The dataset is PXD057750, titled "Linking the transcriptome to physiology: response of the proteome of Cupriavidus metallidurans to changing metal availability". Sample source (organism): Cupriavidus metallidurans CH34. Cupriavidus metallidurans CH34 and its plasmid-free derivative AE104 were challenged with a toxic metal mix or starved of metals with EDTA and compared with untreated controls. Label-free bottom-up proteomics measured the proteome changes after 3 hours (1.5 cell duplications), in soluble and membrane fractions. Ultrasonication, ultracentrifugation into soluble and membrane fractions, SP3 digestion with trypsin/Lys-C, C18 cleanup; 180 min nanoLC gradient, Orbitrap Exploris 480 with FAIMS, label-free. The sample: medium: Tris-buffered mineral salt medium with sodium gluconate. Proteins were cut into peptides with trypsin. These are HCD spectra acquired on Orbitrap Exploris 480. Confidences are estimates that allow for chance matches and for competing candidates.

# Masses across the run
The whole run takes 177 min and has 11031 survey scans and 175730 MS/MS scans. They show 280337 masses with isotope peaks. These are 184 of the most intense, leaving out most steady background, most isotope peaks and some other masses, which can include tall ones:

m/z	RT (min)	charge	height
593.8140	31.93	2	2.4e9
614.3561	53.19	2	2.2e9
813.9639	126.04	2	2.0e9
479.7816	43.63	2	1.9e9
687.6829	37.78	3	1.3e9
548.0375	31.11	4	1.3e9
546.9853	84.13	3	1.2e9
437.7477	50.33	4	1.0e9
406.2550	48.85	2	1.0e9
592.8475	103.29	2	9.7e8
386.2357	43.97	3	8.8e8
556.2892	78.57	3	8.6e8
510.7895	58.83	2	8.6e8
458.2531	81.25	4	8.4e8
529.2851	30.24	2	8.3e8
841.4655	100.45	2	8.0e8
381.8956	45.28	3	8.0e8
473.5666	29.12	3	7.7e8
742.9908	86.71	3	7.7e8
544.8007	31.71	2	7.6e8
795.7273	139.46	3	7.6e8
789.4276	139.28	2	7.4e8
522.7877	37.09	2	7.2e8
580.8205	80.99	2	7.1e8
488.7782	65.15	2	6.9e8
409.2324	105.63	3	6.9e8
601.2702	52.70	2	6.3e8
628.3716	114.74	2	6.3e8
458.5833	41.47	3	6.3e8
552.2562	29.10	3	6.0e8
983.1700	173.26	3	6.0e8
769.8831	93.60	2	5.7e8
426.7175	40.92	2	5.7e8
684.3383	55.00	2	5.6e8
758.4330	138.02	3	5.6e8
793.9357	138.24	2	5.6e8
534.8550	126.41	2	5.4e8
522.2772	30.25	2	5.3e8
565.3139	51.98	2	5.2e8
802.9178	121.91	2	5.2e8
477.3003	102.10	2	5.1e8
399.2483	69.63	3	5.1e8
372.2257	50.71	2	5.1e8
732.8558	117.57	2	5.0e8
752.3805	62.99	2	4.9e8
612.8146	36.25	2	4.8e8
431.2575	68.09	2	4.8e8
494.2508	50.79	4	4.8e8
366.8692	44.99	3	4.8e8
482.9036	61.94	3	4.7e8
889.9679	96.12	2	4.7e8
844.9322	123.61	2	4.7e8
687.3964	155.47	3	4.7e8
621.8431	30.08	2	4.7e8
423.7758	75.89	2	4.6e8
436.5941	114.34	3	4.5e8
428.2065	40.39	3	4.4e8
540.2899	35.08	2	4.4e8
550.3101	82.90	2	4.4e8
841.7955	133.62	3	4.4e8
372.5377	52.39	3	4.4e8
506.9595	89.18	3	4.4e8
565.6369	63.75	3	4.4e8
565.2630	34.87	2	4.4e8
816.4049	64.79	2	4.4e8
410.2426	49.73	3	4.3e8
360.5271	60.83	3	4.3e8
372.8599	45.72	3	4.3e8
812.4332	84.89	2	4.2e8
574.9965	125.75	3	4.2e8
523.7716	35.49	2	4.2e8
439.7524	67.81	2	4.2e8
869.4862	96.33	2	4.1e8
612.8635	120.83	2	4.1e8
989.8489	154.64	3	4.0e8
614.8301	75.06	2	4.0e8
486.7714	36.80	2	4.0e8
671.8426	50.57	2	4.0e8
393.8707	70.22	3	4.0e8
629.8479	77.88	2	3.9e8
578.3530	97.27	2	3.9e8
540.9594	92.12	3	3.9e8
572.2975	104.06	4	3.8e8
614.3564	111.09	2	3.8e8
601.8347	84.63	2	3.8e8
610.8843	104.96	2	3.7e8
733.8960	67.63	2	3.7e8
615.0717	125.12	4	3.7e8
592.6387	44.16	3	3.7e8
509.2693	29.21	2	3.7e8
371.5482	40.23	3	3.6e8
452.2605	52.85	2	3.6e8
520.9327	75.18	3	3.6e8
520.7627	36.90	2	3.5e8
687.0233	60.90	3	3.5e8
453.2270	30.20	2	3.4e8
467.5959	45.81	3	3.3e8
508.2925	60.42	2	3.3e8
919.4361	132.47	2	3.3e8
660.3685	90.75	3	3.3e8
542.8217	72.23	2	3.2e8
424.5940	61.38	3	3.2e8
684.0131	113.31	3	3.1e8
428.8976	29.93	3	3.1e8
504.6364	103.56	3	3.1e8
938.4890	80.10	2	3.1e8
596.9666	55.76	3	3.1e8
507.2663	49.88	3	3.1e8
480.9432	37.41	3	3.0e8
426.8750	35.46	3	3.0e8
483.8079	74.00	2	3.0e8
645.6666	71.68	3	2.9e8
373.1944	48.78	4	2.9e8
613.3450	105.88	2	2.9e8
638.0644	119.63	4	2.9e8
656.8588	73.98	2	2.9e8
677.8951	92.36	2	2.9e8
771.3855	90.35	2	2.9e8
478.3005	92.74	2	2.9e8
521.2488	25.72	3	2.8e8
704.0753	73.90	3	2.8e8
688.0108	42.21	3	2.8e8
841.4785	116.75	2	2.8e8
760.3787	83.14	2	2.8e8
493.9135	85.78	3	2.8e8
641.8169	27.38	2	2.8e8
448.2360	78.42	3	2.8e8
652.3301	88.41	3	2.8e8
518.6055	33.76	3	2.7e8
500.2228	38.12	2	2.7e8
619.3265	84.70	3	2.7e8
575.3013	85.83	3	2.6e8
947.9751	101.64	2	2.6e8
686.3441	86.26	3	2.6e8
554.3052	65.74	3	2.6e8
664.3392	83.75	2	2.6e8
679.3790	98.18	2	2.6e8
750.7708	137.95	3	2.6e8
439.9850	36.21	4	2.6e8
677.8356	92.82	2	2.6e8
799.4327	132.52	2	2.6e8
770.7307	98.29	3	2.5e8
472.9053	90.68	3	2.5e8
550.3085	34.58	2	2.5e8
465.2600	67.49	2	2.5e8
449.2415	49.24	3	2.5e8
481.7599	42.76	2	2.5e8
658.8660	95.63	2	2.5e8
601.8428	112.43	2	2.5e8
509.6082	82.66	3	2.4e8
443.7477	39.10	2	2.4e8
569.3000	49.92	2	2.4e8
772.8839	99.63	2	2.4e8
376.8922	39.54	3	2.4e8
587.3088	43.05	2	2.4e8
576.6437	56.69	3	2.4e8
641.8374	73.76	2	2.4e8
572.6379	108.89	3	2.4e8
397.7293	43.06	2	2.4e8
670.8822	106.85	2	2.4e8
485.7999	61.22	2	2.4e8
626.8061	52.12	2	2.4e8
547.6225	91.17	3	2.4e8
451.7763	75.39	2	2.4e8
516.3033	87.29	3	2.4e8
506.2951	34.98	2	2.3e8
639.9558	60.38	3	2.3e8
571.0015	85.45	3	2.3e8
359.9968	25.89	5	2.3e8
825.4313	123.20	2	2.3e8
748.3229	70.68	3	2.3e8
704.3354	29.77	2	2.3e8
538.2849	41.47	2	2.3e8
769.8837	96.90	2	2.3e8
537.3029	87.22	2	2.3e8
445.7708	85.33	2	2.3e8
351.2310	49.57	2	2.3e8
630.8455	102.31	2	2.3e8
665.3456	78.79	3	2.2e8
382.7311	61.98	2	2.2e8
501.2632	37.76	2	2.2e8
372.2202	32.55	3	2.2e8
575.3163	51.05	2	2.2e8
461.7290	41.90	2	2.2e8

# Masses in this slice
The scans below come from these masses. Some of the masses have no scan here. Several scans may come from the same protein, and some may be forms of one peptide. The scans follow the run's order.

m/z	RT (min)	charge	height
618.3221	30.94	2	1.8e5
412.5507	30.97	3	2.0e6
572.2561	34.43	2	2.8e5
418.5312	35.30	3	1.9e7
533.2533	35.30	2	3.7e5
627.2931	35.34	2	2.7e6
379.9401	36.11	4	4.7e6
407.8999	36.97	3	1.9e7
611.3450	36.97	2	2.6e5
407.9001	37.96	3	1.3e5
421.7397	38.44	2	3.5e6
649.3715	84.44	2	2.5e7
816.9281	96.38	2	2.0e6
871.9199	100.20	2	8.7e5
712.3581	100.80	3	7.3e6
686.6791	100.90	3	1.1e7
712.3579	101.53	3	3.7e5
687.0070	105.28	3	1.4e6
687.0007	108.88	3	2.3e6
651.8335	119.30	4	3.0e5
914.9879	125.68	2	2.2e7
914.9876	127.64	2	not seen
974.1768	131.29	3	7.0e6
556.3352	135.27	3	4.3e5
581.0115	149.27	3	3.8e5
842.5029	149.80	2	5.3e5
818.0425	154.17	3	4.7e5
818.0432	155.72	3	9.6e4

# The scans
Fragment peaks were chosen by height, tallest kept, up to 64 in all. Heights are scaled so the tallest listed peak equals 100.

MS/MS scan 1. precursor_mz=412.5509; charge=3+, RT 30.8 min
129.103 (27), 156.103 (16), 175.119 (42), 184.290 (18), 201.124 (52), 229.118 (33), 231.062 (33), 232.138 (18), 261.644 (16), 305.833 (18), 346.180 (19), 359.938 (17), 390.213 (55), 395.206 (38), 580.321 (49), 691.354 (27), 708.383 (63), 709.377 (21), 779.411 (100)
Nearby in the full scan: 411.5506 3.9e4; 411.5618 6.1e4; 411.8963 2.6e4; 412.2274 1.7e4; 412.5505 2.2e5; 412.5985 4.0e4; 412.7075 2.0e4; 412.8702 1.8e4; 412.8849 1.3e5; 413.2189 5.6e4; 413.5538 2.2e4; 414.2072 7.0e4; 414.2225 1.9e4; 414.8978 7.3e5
Labelled peaks:
mz,ion
175.119,y1 +R
232.138,y2 +G
395.206,y3 +Y
580.321,y4 +K[Carbamidomethyl]
708.383,y5 +Q
779.411,y6 +A
390.213,y6++
229.118,b2 +ID
691.354,y5-NH3
346.180,y5-NH3++
201.124,a2
231.062,int. DD
Putative peptide: IDDIAQK[Carbamidomethyl]YGR
Match confidence: 0.90
Source protein: 2-hydroxychromene-2-carboxylate isomerase (Rmet_0109, Q1LS81)

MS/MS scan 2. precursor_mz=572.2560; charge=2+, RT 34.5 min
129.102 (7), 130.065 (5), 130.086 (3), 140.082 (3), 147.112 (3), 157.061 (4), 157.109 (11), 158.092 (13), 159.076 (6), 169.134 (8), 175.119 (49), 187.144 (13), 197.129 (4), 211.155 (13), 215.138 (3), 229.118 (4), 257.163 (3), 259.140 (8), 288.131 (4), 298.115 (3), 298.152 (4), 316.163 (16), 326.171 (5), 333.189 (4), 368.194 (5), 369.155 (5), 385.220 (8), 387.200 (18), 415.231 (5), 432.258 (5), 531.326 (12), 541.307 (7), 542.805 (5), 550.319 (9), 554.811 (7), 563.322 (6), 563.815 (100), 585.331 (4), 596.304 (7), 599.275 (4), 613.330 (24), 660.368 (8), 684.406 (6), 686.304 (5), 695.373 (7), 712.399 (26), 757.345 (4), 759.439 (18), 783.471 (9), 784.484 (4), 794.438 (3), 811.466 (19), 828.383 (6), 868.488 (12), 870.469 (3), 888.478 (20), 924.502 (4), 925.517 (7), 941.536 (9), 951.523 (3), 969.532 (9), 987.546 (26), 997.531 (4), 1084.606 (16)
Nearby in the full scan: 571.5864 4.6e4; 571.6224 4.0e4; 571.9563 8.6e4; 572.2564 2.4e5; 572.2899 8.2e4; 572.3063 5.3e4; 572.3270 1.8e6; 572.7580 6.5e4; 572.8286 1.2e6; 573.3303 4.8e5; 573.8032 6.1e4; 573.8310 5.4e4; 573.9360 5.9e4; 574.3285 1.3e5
Labelled peaks:
mz,ion
175.119,y1 +R
387.200,y3 +PD
599.275,y5 +PD
686.304,y6 +S
757.345,y7 +A
828.383,y8 +A
157.109,y1-H2O
158.092,y1-NH3
298.115,b2-H2O
369.155,b3-H2O
288.131,a2
Putative peptide: EWAASPDPDR
Match confidence: 0.99
Source protein: DUF4365 domain-containing protein (Rmet_2162, Q1LLD5)

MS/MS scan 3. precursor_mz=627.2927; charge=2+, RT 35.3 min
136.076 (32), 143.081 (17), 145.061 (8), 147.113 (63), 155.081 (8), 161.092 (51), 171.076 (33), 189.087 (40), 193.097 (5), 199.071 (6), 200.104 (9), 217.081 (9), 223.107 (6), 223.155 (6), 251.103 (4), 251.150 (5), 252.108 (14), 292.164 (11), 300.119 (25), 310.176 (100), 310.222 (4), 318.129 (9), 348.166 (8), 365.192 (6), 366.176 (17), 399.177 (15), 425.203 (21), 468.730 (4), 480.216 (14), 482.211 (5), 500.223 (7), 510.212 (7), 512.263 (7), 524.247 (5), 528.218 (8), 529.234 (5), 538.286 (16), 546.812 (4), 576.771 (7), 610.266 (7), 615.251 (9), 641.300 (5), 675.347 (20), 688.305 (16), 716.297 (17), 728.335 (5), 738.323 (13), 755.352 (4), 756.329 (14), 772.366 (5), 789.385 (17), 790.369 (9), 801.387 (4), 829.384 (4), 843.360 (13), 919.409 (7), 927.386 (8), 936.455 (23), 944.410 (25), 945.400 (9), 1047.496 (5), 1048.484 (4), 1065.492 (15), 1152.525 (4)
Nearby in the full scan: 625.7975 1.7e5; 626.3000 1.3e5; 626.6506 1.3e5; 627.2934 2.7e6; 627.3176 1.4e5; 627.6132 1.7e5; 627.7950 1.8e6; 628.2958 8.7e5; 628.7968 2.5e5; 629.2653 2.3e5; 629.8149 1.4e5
Labelled peaks:
mz,ion
147.113,y1 +K
310.176,y2 +Y
425.203,y3 +D
538.286,y4 +I
675.347,y5 +H
789.385,y6 +N
936.455,y7 +F
468.730,y7++
1065.492,y8 +E
1152.525,y9 +S
576.771,y9++
189.087,b2 +TS
318.129,b3 +E
716.297,b6 +FNH
829.384,b7 +I
944.410,b8 +D
292.164,y2-H2O
772.366,y6-NH3
1047.496,y8-H2O
524.247,y8-H2O++
171.076,b2-H2O
300.119,b3-H2O
927.386,b8-NH3
161.092,a2
688.305,a6
801.387,a7
199.071,int. SE-H2O
217.081,int. SE
223.155,int. HI-CO
251.150,int. HI
252.108,int. NH
365.192,int. NHI
366.176,int. HID
399.177,int. FNH
480.216,int. NHID
512.263,int. FNHI
528.218,int. EFNH
136.076,imm Y
Putative peptide: TSEFNHIDYK
Match confidence: 0.99
Source protein: 2-hydroxychromene-2-carboxylate isomerase (Rmet_0109, Q1LS81)

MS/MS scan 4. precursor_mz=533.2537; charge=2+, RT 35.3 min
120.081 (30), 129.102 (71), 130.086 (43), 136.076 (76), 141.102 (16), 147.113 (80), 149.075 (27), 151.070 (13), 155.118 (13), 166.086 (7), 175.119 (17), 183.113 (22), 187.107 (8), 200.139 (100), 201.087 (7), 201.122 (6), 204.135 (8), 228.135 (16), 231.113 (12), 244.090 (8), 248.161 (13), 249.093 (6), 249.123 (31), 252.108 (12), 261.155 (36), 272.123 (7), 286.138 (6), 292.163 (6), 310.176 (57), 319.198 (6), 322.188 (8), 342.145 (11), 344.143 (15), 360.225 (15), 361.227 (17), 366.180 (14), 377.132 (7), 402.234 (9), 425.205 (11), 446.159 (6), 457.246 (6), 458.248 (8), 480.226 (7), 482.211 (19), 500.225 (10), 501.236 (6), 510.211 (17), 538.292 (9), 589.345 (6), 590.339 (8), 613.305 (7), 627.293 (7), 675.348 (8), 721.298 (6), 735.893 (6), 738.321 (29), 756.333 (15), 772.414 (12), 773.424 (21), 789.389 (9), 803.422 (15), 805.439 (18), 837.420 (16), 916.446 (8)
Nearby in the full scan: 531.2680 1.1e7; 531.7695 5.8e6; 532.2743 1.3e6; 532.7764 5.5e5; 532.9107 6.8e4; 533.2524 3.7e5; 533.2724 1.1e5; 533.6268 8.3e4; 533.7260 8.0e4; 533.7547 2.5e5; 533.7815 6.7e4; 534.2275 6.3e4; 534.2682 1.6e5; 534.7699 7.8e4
Relative to scan 3, the neutral mass is about 188.08 Da lighter. Shared peaks include that scan's y1, y2, y3, y4, y5 and y6. Moved by the same mass: scan 3's b8 to 756.333 (b6 here).
Labelled peaks:
mz,ion
147.113,y1 +K
310.176,y2 +Y
425.205,y3 +D
538.292,y4 +I
675.348,y5 +H
789.389,y6 +N
756.333,b6
129.102,y1-H2O
130.086,y1-NH3
510.211,b4-H2O
738.321,b6-H2O
249.123,a2
366.180,int. HID
120.081,imm F
136.076,imm Y
Putative peptide: EFNHIDYK
Match confidence: 0.99
Source protein: 2-hydroxychromene-2-carboxylate isomerase (Rmet_0109, Q1LS81)

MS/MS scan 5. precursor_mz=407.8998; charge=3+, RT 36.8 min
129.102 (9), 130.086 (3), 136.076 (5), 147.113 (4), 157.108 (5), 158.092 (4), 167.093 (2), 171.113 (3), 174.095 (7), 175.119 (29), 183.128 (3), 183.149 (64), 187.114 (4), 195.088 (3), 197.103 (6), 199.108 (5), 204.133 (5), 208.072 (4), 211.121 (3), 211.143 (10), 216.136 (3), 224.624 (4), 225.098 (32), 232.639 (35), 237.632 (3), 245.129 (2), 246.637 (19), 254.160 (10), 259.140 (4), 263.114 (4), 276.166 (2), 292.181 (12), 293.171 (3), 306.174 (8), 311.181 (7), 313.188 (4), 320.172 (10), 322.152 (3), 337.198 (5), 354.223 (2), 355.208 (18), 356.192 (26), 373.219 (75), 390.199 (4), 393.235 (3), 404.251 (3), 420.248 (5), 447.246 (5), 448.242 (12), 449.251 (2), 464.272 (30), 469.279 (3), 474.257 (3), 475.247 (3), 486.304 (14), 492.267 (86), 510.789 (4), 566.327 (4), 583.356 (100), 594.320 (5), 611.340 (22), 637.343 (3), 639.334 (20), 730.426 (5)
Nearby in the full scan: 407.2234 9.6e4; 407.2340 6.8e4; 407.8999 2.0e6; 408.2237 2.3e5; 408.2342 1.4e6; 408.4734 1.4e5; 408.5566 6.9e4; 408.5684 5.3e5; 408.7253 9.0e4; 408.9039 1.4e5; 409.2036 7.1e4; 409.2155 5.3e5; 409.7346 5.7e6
Labelled peaks:
mz,ion
175.119,y1 +R
276.166,y2 +T
373.219,y3 +P
187.114,y3++
486.304,y4 +L
583.356,y5 +P
292.181,y5++
730.426,y6 +F
254.160,b2 +RP
355.208,b3 +T
492.267,b4 +H
246.637,b4++
639.334,b5 +F
320.172,b5++
157.108,y1-H2O
158.092,y1-NH3
259.140,y2-NH3
356.192,y3-NH3
469.279,y4-NH3
566.327,y5-NH3
337.198,b3-H2O
474.257,b4-H2O
475.247,b4-NH3
237.632,b4-H2O++
464.272,a4
611.340,a5
171.113,int. PT-CO
183.149,int. PL-CO
199.108,int. PT
211.143,int. PL
245.129,int. FP
Putative peptide: RPTHFPLPTR
Match confidence: 0.99
Source protein: 2-hydroxychromene-2-carboxylate isomerase (Rmet_0109, Q1LS81)

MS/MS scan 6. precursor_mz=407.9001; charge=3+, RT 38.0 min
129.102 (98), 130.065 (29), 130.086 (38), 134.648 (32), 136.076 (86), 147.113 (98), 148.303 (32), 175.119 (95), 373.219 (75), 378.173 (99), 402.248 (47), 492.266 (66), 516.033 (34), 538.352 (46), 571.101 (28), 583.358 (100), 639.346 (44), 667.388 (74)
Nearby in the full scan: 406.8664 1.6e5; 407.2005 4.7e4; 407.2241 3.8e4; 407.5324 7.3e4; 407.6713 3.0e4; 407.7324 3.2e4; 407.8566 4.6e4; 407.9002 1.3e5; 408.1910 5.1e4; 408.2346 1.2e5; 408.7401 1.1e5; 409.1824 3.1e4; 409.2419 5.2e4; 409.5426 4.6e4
The same precursor as scan 5. Shared peaks include scan 5's b4, b5, y1, y3 and y5.
Labelled peaks:
mz,ion
175.119,y1 +R
373.219,y3 +PT
583.358,y5 +PL
492.266,b4
639.346,b5 +F
Putative peptide: RPTHFPLPTR
Match confidence: 0.90
Source protein: 2-hydroxychromene-2-carboxylate isomerase (Rmet_0109, Q1LS81)

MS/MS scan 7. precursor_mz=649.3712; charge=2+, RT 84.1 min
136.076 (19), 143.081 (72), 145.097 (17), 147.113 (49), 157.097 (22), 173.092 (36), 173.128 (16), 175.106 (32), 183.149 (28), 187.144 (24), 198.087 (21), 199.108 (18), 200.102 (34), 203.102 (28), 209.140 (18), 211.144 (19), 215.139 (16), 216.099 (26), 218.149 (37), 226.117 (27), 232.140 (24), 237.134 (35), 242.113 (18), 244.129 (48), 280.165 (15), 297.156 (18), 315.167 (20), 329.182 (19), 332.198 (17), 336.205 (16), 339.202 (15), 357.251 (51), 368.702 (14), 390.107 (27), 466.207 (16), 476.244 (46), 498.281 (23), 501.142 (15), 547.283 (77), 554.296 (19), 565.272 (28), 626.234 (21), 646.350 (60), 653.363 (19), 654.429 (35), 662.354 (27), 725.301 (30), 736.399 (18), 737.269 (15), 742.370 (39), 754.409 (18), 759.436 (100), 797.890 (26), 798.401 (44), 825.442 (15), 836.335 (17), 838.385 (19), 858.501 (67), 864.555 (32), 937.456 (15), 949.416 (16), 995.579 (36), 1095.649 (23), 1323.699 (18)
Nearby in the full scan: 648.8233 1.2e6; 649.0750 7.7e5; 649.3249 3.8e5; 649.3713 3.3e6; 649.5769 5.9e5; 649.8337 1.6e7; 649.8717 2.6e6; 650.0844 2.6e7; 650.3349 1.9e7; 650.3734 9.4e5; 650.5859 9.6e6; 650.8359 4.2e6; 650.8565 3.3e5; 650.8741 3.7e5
Labelled peaks:
mz,ion
147.113,y1 +K
357.251,y3 +PL
654.429,y6 +PSI
864.555,y8 +PL
1095.649,y11 +GSS
203.102,b2 +TT
242.113,b3-H2O
175.106,a2
Putative peptide: TTGSSPLPSIPLK
Match confidence: 0.90
Source protein: 2-hydroxychromene-2-carboxylate isomerase (Rmet_0109, Q1LS81)

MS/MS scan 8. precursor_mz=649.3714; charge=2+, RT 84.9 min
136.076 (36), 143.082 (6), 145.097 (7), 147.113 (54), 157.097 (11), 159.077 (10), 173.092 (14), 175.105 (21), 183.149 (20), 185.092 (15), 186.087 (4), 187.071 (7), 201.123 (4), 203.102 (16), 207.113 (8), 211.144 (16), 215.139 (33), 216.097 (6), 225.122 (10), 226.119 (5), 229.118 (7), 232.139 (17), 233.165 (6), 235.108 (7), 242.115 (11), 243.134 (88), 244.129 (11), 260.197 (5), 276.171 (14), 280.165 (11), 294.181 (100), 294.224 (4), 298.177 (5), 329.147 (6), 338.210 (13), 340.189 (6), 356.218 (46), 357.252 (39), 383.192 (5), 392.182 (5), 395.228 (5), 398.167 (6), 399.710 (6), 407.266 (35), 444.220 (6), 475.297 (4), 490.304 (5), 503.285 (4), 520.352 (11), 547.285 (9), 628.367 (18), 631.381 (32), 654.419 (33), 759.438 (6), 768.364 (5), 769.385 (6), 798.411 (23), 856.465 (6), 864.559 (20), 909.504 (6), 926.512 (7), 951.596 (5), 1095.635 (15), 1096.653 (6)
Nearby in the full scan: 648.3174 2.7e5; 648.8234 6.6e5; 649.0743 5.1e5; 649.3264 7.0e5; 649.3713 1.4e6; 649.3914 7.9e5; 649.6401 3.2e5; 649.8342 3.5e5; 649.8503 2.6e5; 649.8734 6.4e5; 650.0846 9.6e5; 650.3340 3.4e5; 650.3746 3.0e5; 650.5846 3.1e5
The same precursor as scan 7. Shared peaks include that scan's b2, y1, y3, y6, y8 and y11.
Labelled peaks:
mz,ion
147.113,y1 +K
260.197,y2 +L
357.252,y3 +P
654.419,y6 +PSI
864.559,y8 +PL
951.596,y9 +S
1095.635,y11 +GS
203.102,b2 +TT
185.092,b2-H2O
242.115,b3-H2O
329.147,b4-H2O
175.105,a2
280.165,int. SPL-H2O
298.177,int. SPL
395.228,int. SPLP
Putative peptide: TTGSSPLPSIPLK
Match confidence: 0.99
Source protein: 2-hydroxychromene-2-carboxylate isomerase (Rmet_0109, Q1LS81)

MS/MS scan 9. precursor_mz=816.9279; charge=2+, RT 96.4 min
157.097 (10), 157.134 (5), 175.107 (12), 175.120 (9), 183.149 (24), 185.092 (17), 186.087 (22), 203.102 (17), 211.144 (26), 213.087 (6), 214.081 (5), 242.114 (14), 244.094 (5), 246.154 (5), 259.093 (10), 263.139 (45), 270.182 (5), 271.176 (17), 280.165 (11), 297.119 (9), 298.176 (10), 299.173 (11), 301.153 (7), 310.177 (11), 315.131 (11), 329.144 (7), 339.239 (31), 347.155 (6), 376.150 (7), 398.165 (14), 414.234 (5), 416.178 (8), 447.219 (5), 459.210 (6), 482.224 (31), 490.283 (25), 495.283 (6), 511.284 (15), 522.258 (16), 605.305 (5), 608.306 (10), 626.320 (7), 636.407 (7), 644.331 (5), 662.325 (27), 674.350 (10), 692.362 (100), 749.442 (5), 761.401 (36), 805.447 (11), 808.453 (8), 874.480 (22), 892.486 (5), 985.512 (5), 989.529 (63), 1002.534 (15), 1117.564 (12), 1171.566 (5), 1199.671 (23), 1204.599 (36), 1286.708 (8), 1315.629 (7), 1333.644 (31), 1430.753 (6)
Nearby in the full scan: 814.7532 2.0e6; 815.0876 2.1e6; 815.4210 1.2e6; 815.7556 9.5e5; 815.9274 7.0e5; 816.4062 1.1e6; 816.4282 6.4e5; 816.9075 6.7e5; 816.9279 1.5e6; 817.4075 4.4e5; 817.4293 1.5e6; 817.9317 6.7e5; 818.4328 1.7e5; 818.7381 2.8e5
Against scan 8, this peptide measures about 335.11 Da heavier. The peaks in common include that scan's b2. Shifted by that mass: scan 8's y1 to 482.224 (y4 here), y3 to 692.362 (y6 here), y6 to 989.529 (y9 here), y8 to 1199.671 (y11 here), y9 to 1286.708 (y12 here).
Labelled peaks:
mz,ion
482.224,y4
692.362,y6 +PL
805.447,y7 +I
892.486,y8 +S
989.529,y9 +P
1199.671,y11 +PL
1286.708,y12 +S
1430.753,y14 +GS
203.102,b2 +TT
347.155,b4 +GS
644.331,b7 +SPL
674.350,y6-H2O
874.480,y8-H2O
185.092,b2-H2O
242.114,b3-H2O
329.144,b4-H2O
416.178,b5-H2O
626.320,b7-H2O
175.107,a2
280.165,int. SPL-H2O
298.176,int. SPL
301.153,int. KGD
339.239,int. PLK
414.234,int. LKGD
511.284,int. PLKGD
636.407,int. PSIPLK
Putative peptide: TTGSSPLPSIPLKGDY
Match confidence: 0.99
Source protein: 2-hydroxychromene-2-carboxylate isomerase (Rmet_0109, Q1LS81)

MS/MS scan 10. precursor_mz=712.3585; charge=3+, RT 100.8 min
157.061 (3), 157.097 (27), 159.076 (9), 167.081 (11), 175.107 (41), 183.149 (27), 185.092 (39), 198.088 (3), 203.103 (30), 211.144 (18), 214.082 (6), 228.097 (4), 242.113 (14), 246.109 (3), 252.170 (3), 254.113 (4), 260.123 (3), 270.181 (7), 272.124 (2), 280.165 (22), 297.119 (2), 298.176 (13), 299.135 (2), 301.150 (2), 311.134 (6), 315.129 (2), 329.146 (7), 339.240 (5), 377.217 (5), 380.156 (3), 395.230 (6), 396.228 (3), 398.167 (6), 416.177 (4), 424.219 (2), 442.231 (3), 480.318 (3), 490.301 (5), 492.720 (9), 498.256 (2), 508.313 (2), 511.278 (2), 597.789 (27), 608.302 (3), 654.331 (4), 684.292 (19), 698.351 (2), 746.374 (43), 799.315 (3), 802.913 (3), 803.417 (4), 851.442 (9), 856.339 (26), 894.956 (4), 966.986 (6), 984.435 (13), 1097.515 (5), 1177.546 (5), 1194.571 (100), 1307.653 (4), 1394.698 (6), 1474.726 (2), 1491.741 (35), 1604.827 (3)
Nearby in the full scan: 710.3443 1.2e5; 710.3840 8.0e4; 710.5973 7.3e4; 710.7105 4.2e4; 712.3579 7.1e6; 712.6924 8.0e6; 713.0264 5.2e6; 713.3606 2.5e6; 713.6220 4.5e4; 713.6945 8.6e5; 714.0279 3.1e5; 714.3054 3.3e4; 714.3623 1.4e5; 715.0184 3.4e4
Relative to scan 9, this peptide measures about 502.21 Da heavier. Shared peaks include that scan's b2. Moved by the same mass: scan 9's y4 to 984.435 (y7 here), y6 to 1194.571 (y9 here), y7 to 1307.653 (y10 here), y8 to 1394.698 (y11 here), y9 to 1491.741 (y12 here).
Labelled peaks:
mz,ion
684.292,y4
799.315,y5 +D
856.339,y6 +G
984.435,y7 +K
492.720,y7++
1097.515,y8 +L
1194.571,y9 +P
597.789,y9++
1307.653,y10 +I
654.331,y10++
1394.698,y11 +S
1491.741,y12 +P
746.374,y12++
1604.827,y13 +L
802.913,y13++
851.442,y14++ +P
894.956,y15++ +S
966.986,y17++ +GS
203.103,b2 +TT
260.123,b3 +G
1177.546,y9-NH3
1474.726,y12-NH3
185.092,b2-H2O
242.113,b3-H2O
329.146,b4-H2O
416.177,b5-H2O
175.107,a2
159.076,int. TG
183.149,int. PL-CO
211.144,int. PL
228.097,int. TGS-H2O
246.109,int. TGS
254.113,int. SSP-H2O
272.124,int. SSP
280.165,int. SPL-H2O
298.176,int. SPL
301.150,int. KGD
339.240,int. PLK
395.230,int. SPLP
508.313,int. PLPSI
803.417,y13++ 13C
Putative peptide: TTGSSPLPSIPLKGDYC[Carbamidomethyl]WR
Match confidence: 0.99
Source protein: 2-hydroxychromene-2-carboxylate isomerase (Rmet_0109, Q1LS81)

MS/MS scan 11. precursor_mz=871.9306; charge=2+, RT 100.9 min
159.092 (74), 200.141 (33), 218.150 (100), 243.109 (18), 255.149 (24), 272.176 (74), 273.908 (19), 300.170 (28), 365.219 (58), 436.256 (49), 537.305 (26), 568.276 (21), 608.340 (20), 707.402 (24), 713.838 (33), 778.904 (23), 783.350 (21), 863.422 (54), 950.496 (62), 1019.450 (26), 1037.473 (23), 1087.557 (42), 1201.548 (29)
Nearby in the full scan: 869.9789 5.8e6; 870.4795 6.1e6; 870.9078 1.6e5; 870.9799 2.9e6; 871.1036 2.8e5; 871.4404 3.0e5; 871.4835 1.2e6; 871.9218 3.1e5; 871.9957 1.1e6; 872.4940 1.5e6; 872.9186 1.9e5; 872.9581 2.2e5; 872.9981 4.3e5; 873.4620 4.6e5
Labelled peaks:
mz,ion
218.150,y2 +AK
365.219,y3 +F
436.256,y4 +A
537.305,y5 +T
608.340,y6 +A
707.402,y7 +V
950.496,y10 +GAD
1087.557,y11 +H
778.904,y15++
300.170,b2 +WL
200.141,y2-H2O
713.838,y14-NH3++
272.176,a2
863.422,p-NH3++
243.109,int. QN
159.092,imm W
Putative peptide: WLQNNHGADVATAFAK
Match confidence: 0.99
Source protein: 2-hydroxychromene-2-carboxylate isomerase (Rmet_0109, Q1LS81)

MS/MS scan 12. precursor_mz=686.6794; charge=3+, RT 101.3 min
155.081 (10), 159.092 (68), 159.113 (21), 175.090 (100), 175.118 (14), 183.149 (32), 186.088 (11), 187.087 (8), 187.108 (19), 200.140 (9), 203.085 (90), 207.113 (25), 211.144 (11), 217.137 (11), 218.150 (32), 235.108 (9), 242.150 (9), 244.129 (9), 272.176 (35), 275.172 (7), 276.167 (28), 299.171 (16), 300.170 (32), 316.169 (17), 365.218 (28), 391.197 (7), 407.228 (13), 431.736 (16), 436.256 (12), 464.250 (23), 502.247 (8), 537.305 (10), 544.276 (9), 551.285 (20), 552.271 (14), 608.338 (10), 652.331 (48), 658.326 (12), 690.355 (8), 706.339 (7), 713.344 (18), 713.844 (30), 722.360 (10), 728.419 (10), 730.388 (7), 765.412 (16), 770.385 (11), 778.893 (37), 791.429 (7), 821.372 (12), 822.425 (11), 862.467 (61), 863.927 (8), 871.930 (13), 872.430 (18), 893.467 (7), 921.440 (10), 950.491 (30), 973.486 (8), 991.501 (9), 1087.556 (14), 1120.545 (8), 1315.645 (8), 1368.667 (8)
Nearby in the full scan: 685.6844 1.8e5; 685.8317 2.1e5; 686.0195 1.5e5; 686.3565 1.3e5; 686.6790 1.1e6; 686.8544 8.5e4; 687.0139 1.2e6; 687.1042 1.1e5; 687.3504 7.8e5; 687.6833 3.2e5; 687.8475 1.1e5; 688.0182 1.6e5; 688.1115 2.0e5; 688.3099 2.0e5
Relative to scan 11, the neutral mass is about 315.17 Da heavier. Recurring here: that scan's y2, y3, y4, y5, y6, y10, y11 and y15++.
Labelled peaks:
mz,ion
218.150,y2 +AK
365.218,y3 +F
436.256,y4 +A
537.305,y5 +T
608.338,y6 +A
822.425,y8 +DV
893.467,y9 +A
950.491,y10 +G
1087.556,y11 +H
544.276,y11++
1315.645,y13 +NN
658.326,y13++
722.360,y14++ +Q
778.893,y15++ +L
871.930,y16++ +W
203.085,b2 +AM
316.169,b3 +L
502.247,b4 +W
200.140,y2-H2O
713.344,y14-H2O++
713.844,y14-NH3++
770.385,y15-NH3++
175.090,a2
242.150,int. LQ
244.129,int. ATA
272.176,int. LW-CO
300.170,int. LW
391.197,int. ATAF
159.092,imm W
872.430,y16++ 13C
Putative peptide: AMLWLQNNHGADVATAFAK
Match confidence: 0.99
Source protein: 2-hydroxychromene-2-carboxylate isomerase (Rmet_0109, Q1LS81)

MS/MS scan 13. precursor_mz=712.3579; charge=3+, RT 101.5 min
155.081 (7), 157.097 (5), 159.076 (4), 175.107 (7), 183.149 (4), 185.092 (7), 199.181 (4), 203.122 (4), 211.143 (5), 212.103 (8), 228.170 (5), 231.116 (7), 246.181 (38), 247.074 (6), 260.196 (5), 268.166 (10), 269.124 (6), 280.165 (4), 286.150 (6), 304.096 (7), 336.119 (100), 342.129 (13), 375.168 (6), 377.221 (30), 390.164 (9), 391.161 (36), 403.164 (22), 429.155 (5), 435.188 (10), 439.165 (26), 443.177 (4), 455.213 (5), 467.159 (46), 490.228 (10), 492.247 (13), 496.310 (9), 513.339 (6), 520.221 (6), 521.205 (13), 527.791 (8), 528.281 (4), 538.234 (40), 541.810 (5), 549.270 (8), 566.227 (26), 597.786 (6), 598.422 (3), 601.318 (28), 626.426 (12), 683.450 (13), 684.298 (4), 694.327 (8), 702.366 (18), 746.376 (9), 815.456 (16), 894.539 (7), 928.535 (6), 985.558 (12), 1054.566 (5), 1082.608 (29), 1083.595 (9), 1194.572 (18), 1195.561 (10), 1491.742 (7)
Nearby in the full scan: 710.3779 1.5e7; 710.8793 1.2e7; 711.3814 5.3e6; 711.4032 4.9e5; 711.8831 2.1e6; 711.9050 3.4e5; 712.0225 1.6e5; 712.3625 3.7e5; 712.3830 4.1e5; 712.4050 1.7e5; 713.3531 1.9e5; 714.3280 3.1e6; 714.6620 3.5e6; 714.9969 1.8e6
Same precursor as scan 10. Recurring here: scan 10's y4, y9, y9++, y12 and y12++.
Labelled peaks:
mz,ion
684.298,y4
549.270,y8++
1194.572,y9 +P
597.786,y9++
1491.742,y12 +PSI
746.376,y12++
391.161,y5-H2O++
185.092,b2-H2O
175.107,a2
Putative peptide: TTGSSPLPSIPLKGDYC[Carbamidomethyl]WR
Match confidence: 0.60
Source protein: 2-hydroxychromene-2-carboxylate isomerase (Rmet_0109, Q1LS81), if the peptide is right

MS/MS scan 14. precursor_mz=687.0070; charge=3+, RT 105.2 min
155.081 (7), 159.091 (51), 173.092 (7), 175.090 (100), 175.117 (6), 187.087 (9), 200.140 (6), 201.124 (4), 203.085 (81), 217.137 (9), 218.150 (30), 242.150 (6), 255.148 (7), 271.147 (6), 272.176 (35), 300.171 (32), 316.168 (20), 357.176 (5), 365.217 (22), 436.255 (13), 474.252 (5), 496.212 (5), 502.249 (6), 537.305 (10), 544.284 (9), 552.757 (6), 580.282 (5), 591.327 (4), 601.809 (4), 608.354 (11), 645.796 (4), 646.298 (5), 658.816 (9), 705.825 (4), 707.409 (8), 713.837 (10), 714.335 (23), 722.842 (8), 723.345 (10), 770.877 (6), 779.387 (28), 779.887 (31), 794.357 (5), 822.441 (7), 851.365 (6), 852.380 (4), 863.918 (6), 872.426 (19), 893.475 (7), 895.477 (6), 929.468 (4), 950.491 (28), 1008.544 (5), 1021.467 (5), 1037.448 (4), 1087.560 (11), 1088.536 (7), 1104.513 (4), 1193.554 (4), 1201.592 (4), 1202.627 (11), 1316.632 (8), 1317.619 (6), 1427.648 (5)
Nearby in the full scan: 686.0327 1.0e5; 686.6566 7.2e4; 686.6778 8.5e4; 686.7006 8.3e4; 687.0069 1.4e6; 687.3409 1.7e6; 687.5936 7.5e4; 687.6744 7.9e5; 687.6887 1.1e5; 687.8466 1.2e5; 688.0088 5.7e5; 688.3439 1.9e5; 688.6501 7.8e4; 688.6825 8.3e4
Relative to scan 12, this peptide measures about 0.98 Da heavier. Recurring here: scan 12's y3, y4, y5, y8, y9, y10, y11 and y11++. Moved by the same mass, divided by the ion's charge: that scan's y13 to 1316.632, y13++ to 658.816, y14++ to 722.842, y15++ to 779.387, y16++ to 872.426.
Labelled peaks:
mz,ion
218.150,y2 +AK
365.217,y3 +F
436.255,y4 +A
537.305,y5 +T
707.409,y7 +VA
822.441,y8 +D
893.475,y9 +A
950.491,y10 +G
1087.560,y11 +H
544.284,y11++
1201.592,y12 +N
1316.632,y13 +N[Deamidated]
658.816,y13++
722.842,y14++ +Q
779.387,y15++ +L
872.426,y16++ +W
203.085,b2 +AM
316.168,b3 +L
502.249,b4 +W
200.140,y2-H2O
201.124,y2-NH3
1427.648,y14-NH3
713.837,y14-H2O++
714.335,y14-NH3++
770.877,y15-NH3++
863.918,y16-NH3++
175.090,a2
474.252,a4
155.081,int. AT-H2O
173.092,int. AT
242.150,int. LQ
272.176,int. LW-CO
300.171,int. LW
357.176,int. LQN[Deamidated]
159.091,imm W
723.345,y14++ 13C
779.887,y15++ 13C
Putative peptide: AMLWLQN[Deamidated]NHGADVATAFAK
Match confidence: 0.75
Next best: AMLWLQNN[Deamidated]HGADVATAFAK (0.25)
The peaks do not settle the modification site.
Source protein: 2-hydroxychromene-2-carboxylate isomerase (Rmet_0109, Q1LS81)

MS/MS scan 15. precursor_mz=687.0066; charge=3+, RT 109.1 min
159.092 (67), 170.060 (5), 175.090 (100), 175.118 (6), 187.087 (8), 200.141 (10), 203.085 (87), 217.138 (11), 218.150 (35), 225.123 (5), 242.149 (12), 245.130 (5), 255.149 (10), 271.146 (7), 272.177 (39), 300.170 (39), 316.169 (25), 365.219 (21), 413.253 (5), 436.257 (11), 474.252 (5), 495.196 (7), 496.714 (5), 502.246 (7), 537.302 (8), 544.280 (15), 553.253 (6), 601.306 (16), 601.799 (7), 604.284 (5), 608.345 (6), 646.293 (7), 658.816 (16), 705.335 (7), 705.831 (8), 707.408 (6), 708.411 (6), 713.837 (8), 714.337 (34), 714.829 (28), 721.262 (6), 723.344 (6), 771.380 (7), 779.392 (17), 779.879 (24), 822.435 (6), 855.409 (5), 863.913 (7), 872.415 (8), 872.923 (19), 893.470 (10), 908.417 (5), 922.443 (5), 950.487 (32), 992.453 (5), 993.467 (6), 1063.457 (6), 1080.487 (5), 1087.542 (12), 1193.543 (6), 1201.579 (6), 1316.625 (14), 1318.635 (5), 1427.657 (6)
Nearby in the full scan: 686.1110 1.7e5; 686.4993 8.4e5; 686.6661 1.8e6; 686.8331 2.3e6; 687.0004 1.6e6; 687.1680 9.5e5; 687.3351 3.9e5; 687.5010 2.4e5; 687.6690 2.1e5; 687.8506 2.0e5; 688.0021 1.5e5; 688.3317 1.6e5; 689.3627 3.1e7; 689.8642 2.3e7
Against scan 12, this peptide measures about 0.98 Da heavier. Shared peaks include that scan's y4, y5, y6, y8, y9, y10, y11 and y11++. Moved by the same mass, divided by the ion's charge: that scan's y13 to 1316.625, y13++ to 658.816, y15++ to 779.392, y16++ to 872.415.
Labelled peaks:
mz,ion
218.150,y2 +AK
365.219,y3 +F
436.257,y4 +A
537.302,y5 +T
608.345,y6 +A
707.408,y7 +V
822.435,y8 +D
893.470,y9 +A
950.487,y10 +G
1087.542,y11 +H
544.280,y11++
1201.579,y12 +N
601.306,y12++
1316.625,y13 +N[Deamidated]
658.816,y13++
779.392,y15++ +LQ
872.415,y16++ +W
203.085,b2 +AM
316.169,b3 +L
502.246,b4 +W
200.141,y2-H2O
1427.657,y14-NH3
713.837,y14-H2O++
714.337,y14-NH3++
863.913,y16-NH3++
175.090,a2
474.252,a4
217.138,int. ML-CO
242.149,int. LQ
245.130,int. ML
272.177,int. LW-CO
300.170,int. LW
413.253,int. LWL
495.196,int. QN[Deamidated]NH
159.092,imm W
Putative peptide: AMLWLQN[Deamidated]NHGADVATAFAK
Match confidence: 0.65
Next best: AMLWLQNN[Deamidated]HGADVATAFAK (0.35)
The peaks do not settle the modification site.
Source protein: 2-hydroxychromene-2-carboxylate isomerase (Rmet_0109, Q1LS81)

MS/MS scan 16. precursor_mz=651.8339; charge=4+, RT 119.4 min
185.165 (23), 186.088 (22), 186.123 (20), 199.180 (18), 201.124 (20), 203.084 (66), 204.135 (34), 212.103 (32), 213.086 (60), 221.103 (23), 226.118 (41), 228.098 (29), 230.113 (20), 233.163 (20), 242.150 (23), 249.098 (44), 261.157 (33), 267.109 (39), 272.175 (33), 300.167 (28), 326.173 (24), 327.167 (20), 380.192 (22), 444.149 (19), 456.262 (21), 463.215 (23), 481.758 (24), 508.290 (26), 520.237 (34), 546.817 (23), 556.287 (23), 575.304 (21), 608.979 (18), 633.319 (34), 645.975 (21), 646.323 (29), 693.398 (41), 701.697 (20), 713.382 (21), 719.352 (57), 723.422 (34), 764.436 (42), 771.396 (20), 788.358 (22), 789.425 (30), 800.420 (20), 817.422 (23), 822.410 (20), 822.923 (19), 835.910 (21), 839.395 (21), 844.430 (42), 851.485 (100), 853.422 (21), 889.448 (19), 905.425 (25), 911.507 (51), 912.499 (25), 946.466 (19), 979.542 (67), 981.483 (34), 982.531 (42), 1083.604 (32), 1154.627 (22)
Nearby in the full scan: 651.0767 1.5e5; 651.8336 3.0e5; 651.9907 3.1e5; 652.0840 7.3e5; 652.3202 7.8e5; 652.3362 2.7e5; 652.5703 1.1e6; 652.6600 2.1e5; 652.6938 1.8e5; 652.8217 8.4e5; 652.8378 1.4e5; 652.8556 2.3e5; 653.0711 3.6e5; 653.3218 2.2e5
Labelled peaks:
mz,ion
508.290,y4
693.398,y5 +K[Carbamidomethyl]
764.436,y6 +A
911.507,y7 +F
456.262,y7++
982.531,y8 +A
1083.604,y9 +T
1154.627,y10 +A
817.422,y15++
701.697,y19+++
203.084,b2 +AM
Putative peptide: AMLWLQNNHGADVATAFAK[Carbamidomethyl]AVYR
Match confidence: 0.40
Source protein: 2-hydroxychromene-2-carboxylate isomerase (Rmet_0109, Q1LS81), if the peptide is right

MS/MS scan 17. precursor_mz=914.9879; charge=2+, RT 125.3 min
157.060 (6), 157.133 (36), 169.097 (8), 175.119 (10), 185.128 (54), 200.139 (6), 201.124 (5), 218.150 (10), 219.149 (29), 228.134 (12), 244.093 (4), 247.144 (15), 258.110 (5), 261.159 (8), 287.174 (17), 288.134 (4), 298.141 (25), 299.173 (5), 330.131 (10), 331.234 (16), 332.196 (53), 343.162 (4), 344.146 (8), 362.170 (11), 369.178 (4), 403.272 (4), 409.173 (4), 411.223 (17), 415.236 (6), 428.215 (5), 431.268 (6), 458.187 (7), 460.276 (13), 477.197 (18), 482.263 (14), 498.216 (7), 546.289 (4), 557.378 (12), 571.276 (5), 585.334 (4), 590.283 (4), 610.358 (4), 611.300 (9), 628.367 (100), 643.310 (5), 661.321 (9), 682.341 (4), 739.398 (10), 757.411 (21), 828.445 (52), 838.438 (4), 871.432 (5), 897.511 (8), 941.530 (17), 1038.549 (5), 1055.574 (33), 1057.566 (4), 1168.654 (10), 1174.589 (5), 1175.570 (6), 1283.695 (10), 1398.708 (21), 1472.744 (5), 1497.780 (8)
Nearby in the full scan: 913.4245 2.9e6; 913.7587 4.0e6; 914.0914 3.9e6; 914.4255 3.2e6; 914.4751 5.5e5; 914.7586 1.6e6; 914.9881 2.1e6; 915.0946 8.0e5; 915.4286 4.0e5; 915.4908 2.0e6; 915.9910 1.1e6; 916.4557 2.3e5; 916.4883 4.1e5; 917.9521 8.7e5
Labelled peaks:
mz,ion
218.150,y2 +AK
331.234,y3 +L
460.276,y4 +E
628.367,y6 +PA
757.411,y7 +E
828.445,y8 +A
941.530,y9 +I
1055.574,y10 +N
1168.654,y11 +I
1283.695,y12 +D
1398.708,y13 +D
1497.780,y14 +V
185.128,b2 +AL
332.196,b3 +F
431.268,b4 +V
546.289,b5 +D
661.321,b6 +D
200.139,y2-H2O
201.124,y2-NH3
610.358,y6-H2O
739.398,y7-H2O
1038.549,y10-NH3
643.310,b6-H2O
157.133,a2
403.272,a4
169.097,int. PA
219.149,int. FV-CO
228.134,int. IN
247.144,int. FV
261.159,int. LF
298.141,int. AEP
299.173,int. NIA
330.131,int. VDD
343.162,int. DIN
344.146,int. DDI
362.170,int. FVD
369.178,int. AEPA
411.223,int. IAEP
428.215,int. NIAE
458.187,int. DDIN
477.197,int. FVDD
482.263,int. PAELA
Putative peptide: ALFVDDINIAEPAELAK
Match confidence: 0.99
Source protein: 2-hydroxychromene-2-carboxylate isomerase (Rmet_0109, Q1LS81)

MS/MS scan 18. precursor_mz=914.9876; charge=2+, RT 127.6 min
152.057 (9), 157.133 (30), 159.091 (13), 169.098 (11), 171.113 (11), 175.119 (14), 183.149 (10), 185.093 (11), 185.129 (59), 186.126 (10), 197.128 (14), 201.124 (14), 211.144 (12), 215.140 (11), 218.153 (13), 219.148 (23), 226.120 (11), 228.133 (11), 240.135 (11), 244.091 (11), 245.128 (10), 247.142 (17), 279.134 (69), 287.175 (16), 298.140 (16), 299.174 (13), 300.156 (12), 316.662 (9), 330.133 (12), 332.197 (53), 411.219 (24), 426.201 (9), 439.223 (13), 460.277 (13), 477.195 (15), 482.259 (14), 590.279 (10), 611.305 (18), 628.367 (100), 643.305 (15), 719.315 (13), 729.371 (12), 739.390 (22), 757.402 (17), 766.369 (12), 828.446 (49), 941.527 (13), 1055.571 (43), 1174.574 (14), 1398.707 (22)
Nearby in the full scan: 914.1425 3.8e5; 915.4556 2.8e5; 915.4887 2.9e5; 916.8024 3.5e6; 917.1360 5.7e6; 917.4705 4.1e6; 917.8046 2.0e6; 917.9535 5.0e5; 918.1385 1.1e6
Same precursor as scan 17, but 2 min later. Recurring here: that scan's y2, y4, y6, y7, y8, y9, y10 and y13.
Labelled peaks:
mz,ion
218.153,y2 +AK
460.277,y4 +EL
628.367,y6 +PA
757.402,y7 +E
828.446,y8 +A
941.527,y9 +I
1055.571,y10 +N
1398.707,y13 +DDI
185.129,b2 +AL
332.197,b3 +F
201.124,y2-NH3
643.305,b6-H2O
157.133,a2
169.098,int. PA
219.148,int. FV-CO
228.133,int. IN
247.142,int. FV
298.140,int. AEP
477.195,int. FVDD
482.259,int. PAELA
Putative peptide: ALFVDDINIAEPAELAK
Match confidence: 0.99
Source protein: 2-hydroxychromene-2-carboxylate isomerase (Rmet_0109, Q1LS81)

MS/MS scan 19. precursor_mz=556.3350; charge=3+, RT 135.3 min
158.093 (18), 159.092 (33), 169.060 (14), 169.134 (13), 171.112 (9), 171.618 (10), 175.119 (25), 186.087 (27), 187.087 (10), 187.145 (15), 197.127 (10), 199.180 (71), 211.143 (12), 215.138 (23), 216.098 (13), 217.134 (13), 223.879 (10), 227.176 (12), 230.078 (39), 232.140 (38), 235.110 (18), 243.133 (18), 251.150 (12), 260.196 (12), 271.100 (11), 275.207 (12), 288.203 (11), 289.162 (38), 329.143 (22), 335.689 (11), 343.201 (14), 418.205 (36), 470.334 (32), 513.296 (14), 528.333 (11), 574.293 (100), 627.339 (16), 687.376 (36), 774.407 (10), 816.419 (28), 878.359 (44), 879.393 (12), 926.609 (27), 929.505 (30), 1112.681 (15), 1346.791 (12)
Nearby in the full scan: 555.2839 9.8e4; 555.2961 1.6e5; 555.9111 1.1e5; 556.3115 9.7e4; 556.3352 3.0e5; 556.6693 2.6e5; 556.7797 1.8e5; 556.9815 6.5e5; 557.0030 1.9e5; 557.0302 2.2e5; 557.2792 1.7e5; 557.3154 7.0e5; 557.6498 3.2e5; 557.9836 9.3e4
Labelled peaks: none
Putative peptide: unknown
A peptide near this m/z would explain some peaks: GQTLQVLLELGVEGGR/3 at m/z 556.98, with y1 175.119, b2 186.087, y2 232.140, y3 289.162, y4 418.205, y6 574.293, y7 687.376, y8 816.419, y9 929.505

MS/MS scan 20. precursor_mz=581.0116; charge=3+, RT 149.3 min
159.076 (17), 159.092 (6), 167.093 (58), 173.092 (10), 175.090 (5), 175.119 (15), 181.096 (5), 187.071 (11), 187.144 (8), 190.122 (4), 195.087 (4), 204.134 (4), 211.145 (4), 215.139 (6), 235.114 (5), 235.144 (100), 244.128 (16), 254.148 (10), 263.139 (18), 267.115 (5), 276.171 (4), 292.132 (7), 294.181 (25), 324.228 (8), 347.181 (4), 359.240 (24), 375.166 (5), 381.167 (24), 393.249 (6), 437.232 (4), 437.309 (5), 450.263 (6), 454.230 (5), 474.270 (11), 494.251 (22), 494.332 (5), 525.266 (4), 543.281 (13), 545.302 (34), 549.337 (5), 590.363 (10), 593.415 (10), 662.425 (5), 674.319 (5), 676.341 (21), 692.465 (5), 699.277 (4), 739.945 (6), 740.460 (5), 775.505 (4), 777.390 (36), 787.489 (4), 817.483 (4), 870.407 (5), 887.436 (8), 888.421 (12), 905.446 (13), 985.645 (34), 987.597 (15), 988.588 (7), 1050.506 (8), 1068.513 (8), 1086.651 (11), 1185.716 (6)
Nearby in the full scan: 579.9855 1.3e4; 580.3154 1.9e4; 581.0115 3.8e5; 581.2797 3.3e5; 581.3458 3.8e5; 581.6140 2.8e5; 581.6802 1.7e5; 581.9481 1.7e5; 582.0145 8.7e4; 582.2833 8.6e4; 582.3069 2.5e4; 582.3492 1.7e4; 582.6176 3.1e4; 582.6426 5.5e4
Labelled peaks:
mz,ion
294.181,y2 +FK
393.249,y3 +V
549.337,y5 +GV
662.425,y6 +L
775.505,y7 +L
985.645,y9 +PI
590.363,y10++ +H[Carbamidomethyl]
739.945,y12++ +IW
263.139,b2 +YV
276.171,y2-H2O
235.144,a2
324.228,int. PIL
437.309,int. PILL
494.251,int. IWH[Carbamidomethyl]
494.332,int. PILLG
159.092,imm W
Putative peptide: YVIWH[Carbamidomethyl]PILLGVVFK
Match confidence: 0.90
Source protein: 2-hydroxychromene-2-carboxylate isomerase (Rmet_0109, Q1LS81)

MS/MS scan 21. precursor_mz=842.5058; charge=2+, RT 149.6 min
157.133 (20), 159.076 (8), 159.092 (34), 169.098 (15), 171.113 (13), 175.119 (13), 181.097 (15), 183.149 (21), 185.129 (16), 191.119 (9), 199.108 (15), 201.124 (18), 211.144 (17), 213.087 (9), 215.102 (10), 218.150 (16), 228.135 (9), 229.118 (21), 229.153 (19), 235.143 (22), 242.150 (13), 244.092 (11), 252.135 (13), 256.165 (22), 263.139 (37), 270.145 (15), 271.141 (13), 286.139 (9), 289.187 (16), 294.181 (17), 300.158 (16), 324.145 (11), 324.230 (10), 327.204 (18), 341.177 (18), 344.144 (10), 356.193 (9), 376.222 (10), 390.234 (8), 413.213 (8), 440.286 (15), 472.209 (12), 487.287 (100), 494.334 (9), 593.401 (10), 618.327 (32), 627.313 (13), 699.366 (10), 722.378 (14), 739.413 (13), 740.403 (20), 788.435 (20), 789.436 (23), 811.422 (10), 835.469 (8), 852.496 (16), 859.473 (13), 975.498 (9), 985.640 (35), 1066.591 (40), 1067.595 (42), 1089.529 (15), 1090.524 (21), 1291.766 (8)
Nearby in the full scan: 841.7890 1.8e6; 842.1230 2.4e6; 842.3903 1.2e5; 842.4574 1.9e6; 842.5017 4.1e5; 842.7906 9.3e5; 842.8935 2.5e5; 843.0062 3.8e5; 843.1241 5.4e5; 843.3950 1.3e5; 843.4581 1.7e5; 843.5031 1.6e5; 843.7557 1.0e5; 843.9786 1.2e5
Compared with scan 20, this peptide measures about 57.02 Da lighter. Shared peaks include scan 20's b2, y2 and y9.
Labelled peaks:
mz,ion
294.181,y2 +FK
985.640,y9
263.139,b2 +YV
376.222,b3 +I
699.366,b5 +WH
1291.766,b11
235.143,a2
159.092,imm W
Putative peptide: YVIWHPILLGVVFK
Match confidence: 0.90
Source protein: 2-hydroxychromene-2-carboxylate isomerase (Rmet_0109, Q1LS81)

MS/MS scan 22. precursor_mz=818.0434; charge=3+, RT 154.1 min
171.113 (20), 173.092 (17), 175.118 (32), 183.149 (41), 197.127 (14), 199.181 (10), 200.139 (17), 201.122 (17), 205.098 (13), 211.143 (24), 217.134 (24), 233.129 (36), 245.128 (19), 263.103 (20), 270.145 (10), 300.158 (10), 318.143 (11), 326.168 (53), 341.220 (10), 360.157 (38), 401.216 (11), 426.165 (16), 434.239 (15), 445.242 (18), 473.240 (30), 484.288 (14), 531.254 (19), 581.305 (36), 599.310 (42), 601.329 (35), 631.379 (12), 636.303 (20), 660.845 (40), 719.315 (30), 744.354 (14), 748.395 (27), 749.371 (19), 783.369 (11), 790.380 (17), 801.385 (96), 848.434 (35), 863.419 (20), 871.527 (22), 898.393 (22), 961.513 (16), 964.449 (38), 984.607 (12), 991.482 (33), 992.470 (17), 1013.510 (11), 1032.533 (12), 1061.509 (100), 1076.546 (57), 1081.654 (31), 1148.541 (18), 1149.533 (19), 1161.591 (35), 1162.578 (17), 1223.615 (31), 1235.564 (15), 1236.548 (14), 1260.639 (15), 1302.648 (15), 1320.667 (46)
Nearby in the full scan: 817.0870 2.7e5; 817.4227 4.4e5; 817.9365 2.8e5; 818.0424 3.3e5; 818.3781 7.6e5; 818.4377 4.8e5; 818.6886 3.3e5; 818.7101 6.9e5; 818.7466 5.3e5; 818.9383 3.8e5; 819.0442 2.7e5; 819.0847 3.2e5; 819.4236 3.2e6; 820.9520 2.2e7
Labelled peaks:
mz,ion
175.118,y1 +R
434.239,y4 +AST
581.305,y5 +F
744.354,y6 +Y
801.385,y7 +G
964.449,y8 +Y
1061.509,y9 +P
531.254,y9++
1148.541,y10 +S
1235.564,y11 +S
173.092,b2 +TA
270.145,b3 +P
783.369,y7-H2O
790.380,b7-H2O
318.143,int. PYG
326.168,int. PID
426.165,int. DFY
473.240,int. PIDF
636.303,int. PIDFY
Putative peptide: TAPIDFYFDFSSPYGYFASTR
Match confidence: 0.99
Source protein: 2-hydroxychromene-2-carboxylate isomerase (Rmet_0109, Q1LS81)
Probably mixed in: NLLGFYEAGDLVGIQDFPEVTR/3 at m/z 818.42, with b3 341.220, y5 601.329, y6 748.395, y7 863.419, y8 991.482, y10 1161.591

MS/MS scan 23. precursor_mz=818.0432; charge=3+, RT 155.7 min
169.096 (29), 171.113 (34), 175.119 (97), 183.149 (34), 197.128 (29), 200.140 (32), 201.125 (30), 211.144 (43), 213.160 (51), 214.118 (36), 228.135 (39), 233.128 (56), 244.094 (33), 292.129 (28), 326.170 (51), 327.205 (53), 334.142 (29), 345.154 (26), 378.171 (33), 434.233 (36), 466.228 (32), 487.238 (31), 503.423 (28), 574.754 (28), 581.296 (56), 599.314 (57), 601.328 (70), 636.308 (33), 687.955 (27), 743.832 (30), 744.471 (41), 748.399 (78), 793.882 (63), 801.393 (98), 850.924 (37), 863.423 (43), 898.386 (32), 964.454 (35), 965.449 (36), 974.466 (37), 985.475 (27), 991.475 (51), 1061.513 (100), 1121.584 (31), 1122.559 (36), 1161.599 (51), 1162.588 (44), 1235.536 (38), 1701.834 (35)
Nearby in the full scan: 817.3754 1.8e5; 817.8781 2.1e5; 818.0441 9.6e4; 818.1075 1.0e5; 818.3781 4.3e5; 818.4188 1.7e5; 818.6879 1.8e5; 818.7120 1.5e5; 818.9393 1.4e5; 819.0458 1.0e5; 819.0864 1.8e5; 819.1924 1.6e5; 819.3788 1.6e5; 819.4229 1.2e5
Same precursor as scan 22, but 2 min later. Shared peaks include scan 22's y1, y4, y5, y7, y8 and y9.
Labelled peaks:
mz,ion
175.119,y1 +R
434.233,y4 +AST
581.296,y5 +F
801.393,y7 +GY
964.454,y8 +Y
1061.513,y9 +P
326.170,int. PID
636.308,int. PIDFY
965.449,y8 13C
Putative peptide: TAPIDFYFDFSSPYGYFASTR
Match confidence: 0.90
Source protein: 2-hydroxychromene-2-carboxylate isomerase (Rmet_0109, Q1LS81)

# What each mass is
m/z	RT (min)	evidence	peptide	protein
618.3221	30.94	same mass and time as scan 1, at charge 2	IDDIAQK[Carbamidomethyl]YGR	2-hydroxychromene-2-carboxylate isomerase (Q1LS81)
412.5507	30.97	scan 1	IDDIAQK[Carbamidomethyl]YGR	2-hydroxychromene-2-carboxylate isomerase (Q1LS81)
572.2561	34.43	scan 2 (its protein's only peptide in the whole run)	EWAASPDPDR	DUF4365 domain-containing protein (Q1LLD5) (rests on one peptide)
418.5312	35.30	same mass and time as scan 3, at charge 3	TSEFNHIDYK	2-hydroxychromene-2-carboxylate isomerase (Q1LS81)
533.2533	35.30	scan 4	EFNHIDYK	2-hydroxychromene-2-carboxylate isomerase (Q1LS81)
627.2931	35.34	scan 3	TSEFNHIDYK	2-hydroxychromene-2-carboxylate isomerase (Q1LS81)
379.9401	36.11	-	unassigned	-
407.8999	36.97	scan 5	RPTHFPLPTR	2-hydroxychromene-2-carboxylate isomerase (Q1LS81)
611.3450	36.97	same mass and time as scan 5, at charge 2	RPTHFPLPTR	2-hydroxychromene-2-carboxylate isomerase (Q1LS81)
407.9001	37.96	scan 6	RPTHFPLPTR	2-hydroxychromene-2-carboxylate isomerase (Q1LS81)
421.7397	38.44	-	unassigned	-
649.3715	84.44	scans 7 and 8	TTGSSPLPSIPLK	2-hydroxychromene-2-carboxylate isomerase (Q1LS81)
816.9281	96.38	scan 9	TTGSSPLPSIPLKGDY	2-hydroxychromene-2-carboxylate isomerase (Q1LS81)
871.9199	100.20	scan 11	WLQNNHGADVATAFAK	2-hydroxychromene-2-carboxylate isomerase (Q1LS81)
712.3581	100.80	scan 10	TTGSSPLPSIPLKGDYC[Carbamidomethyl]WR	2-hydroxychromene-2-carboxylate isomerase (Q1LS81)
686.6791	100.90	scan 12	AMLWLQNNHGADVATAFAK	2-hydroxychromene-2-carboxylate isomerase (Q1LS81)
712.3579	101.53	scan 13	TTGSSPLPSIPLKGDYC[Carbamidomethyl]WR (uncertain)	2-hydroxychromene-2-carboxylate isomerase (Q1LS81), if the peptide is right
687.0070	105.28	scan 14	AMLWLQN[Deamidated]NHGADVATAFAK (site uncertain)	2-hydroxychromene-2-carboxylate isomerase (Q1LS81)
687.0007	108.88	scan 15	AMLWLQN[Deamidated]NHGADVATAFAK (site uncertain)	2-hydroxychromene-2-carboxylate isomerase (Q1LS81)
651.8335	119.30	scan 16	AMLWLQNNHGADVATAFAK[Carbamidomethyl]AVYR (only a guess)	2-hydroxychromene-2-carboxylate isomerase (Q1LS81), if the peptide is right
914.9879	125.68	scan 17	ALFVDDINIAEPAELAK	2-hydroxychromene-2-carboxylate isomerase (Q1LS81)
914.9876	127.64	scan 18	ALFVDDINIAEPAELAK	2-hydroxychromene-2-carboxylate isomerase (Q1LS81)
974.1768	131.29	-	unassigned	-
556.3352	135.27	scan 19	unassigned	-
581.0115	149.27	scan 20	YVIWH[Carbamidomethyl]PILLGVVFK	2-hydroxychromene-2-carboxylate isomerase (Q1LS81)
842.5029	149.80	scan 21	YVIWHPILLGVVFK	2-hydroxychromene-2-carboxylate isomerase (Q1LS81)
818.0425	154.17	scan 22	TAPIDFYFDFSSPYGYFASTR	2-hydroxychromene-2-carboxylate isomerase (Q1LS81)
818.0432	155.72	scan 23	TAPIDFYFDFSSPYGYFASTR	2-hydroxychromene-2-carboxylate isomerase (Q1LS81)

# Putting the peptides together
- Scans 1, 3, 4, 5, 6, 7, 8, 9, 10, 11, 12, 14, 15, 17, 18, 20, 21, 22 and 23: 12 peptides of 2-hydroxychromene-2-carboxylate isomerase (Rmet_0109, Q1LS81). These scans cover residues 2-65, 70-89, 94-112 and 117-133 of its 219 residues. Scans 13 and 16 may belong here too.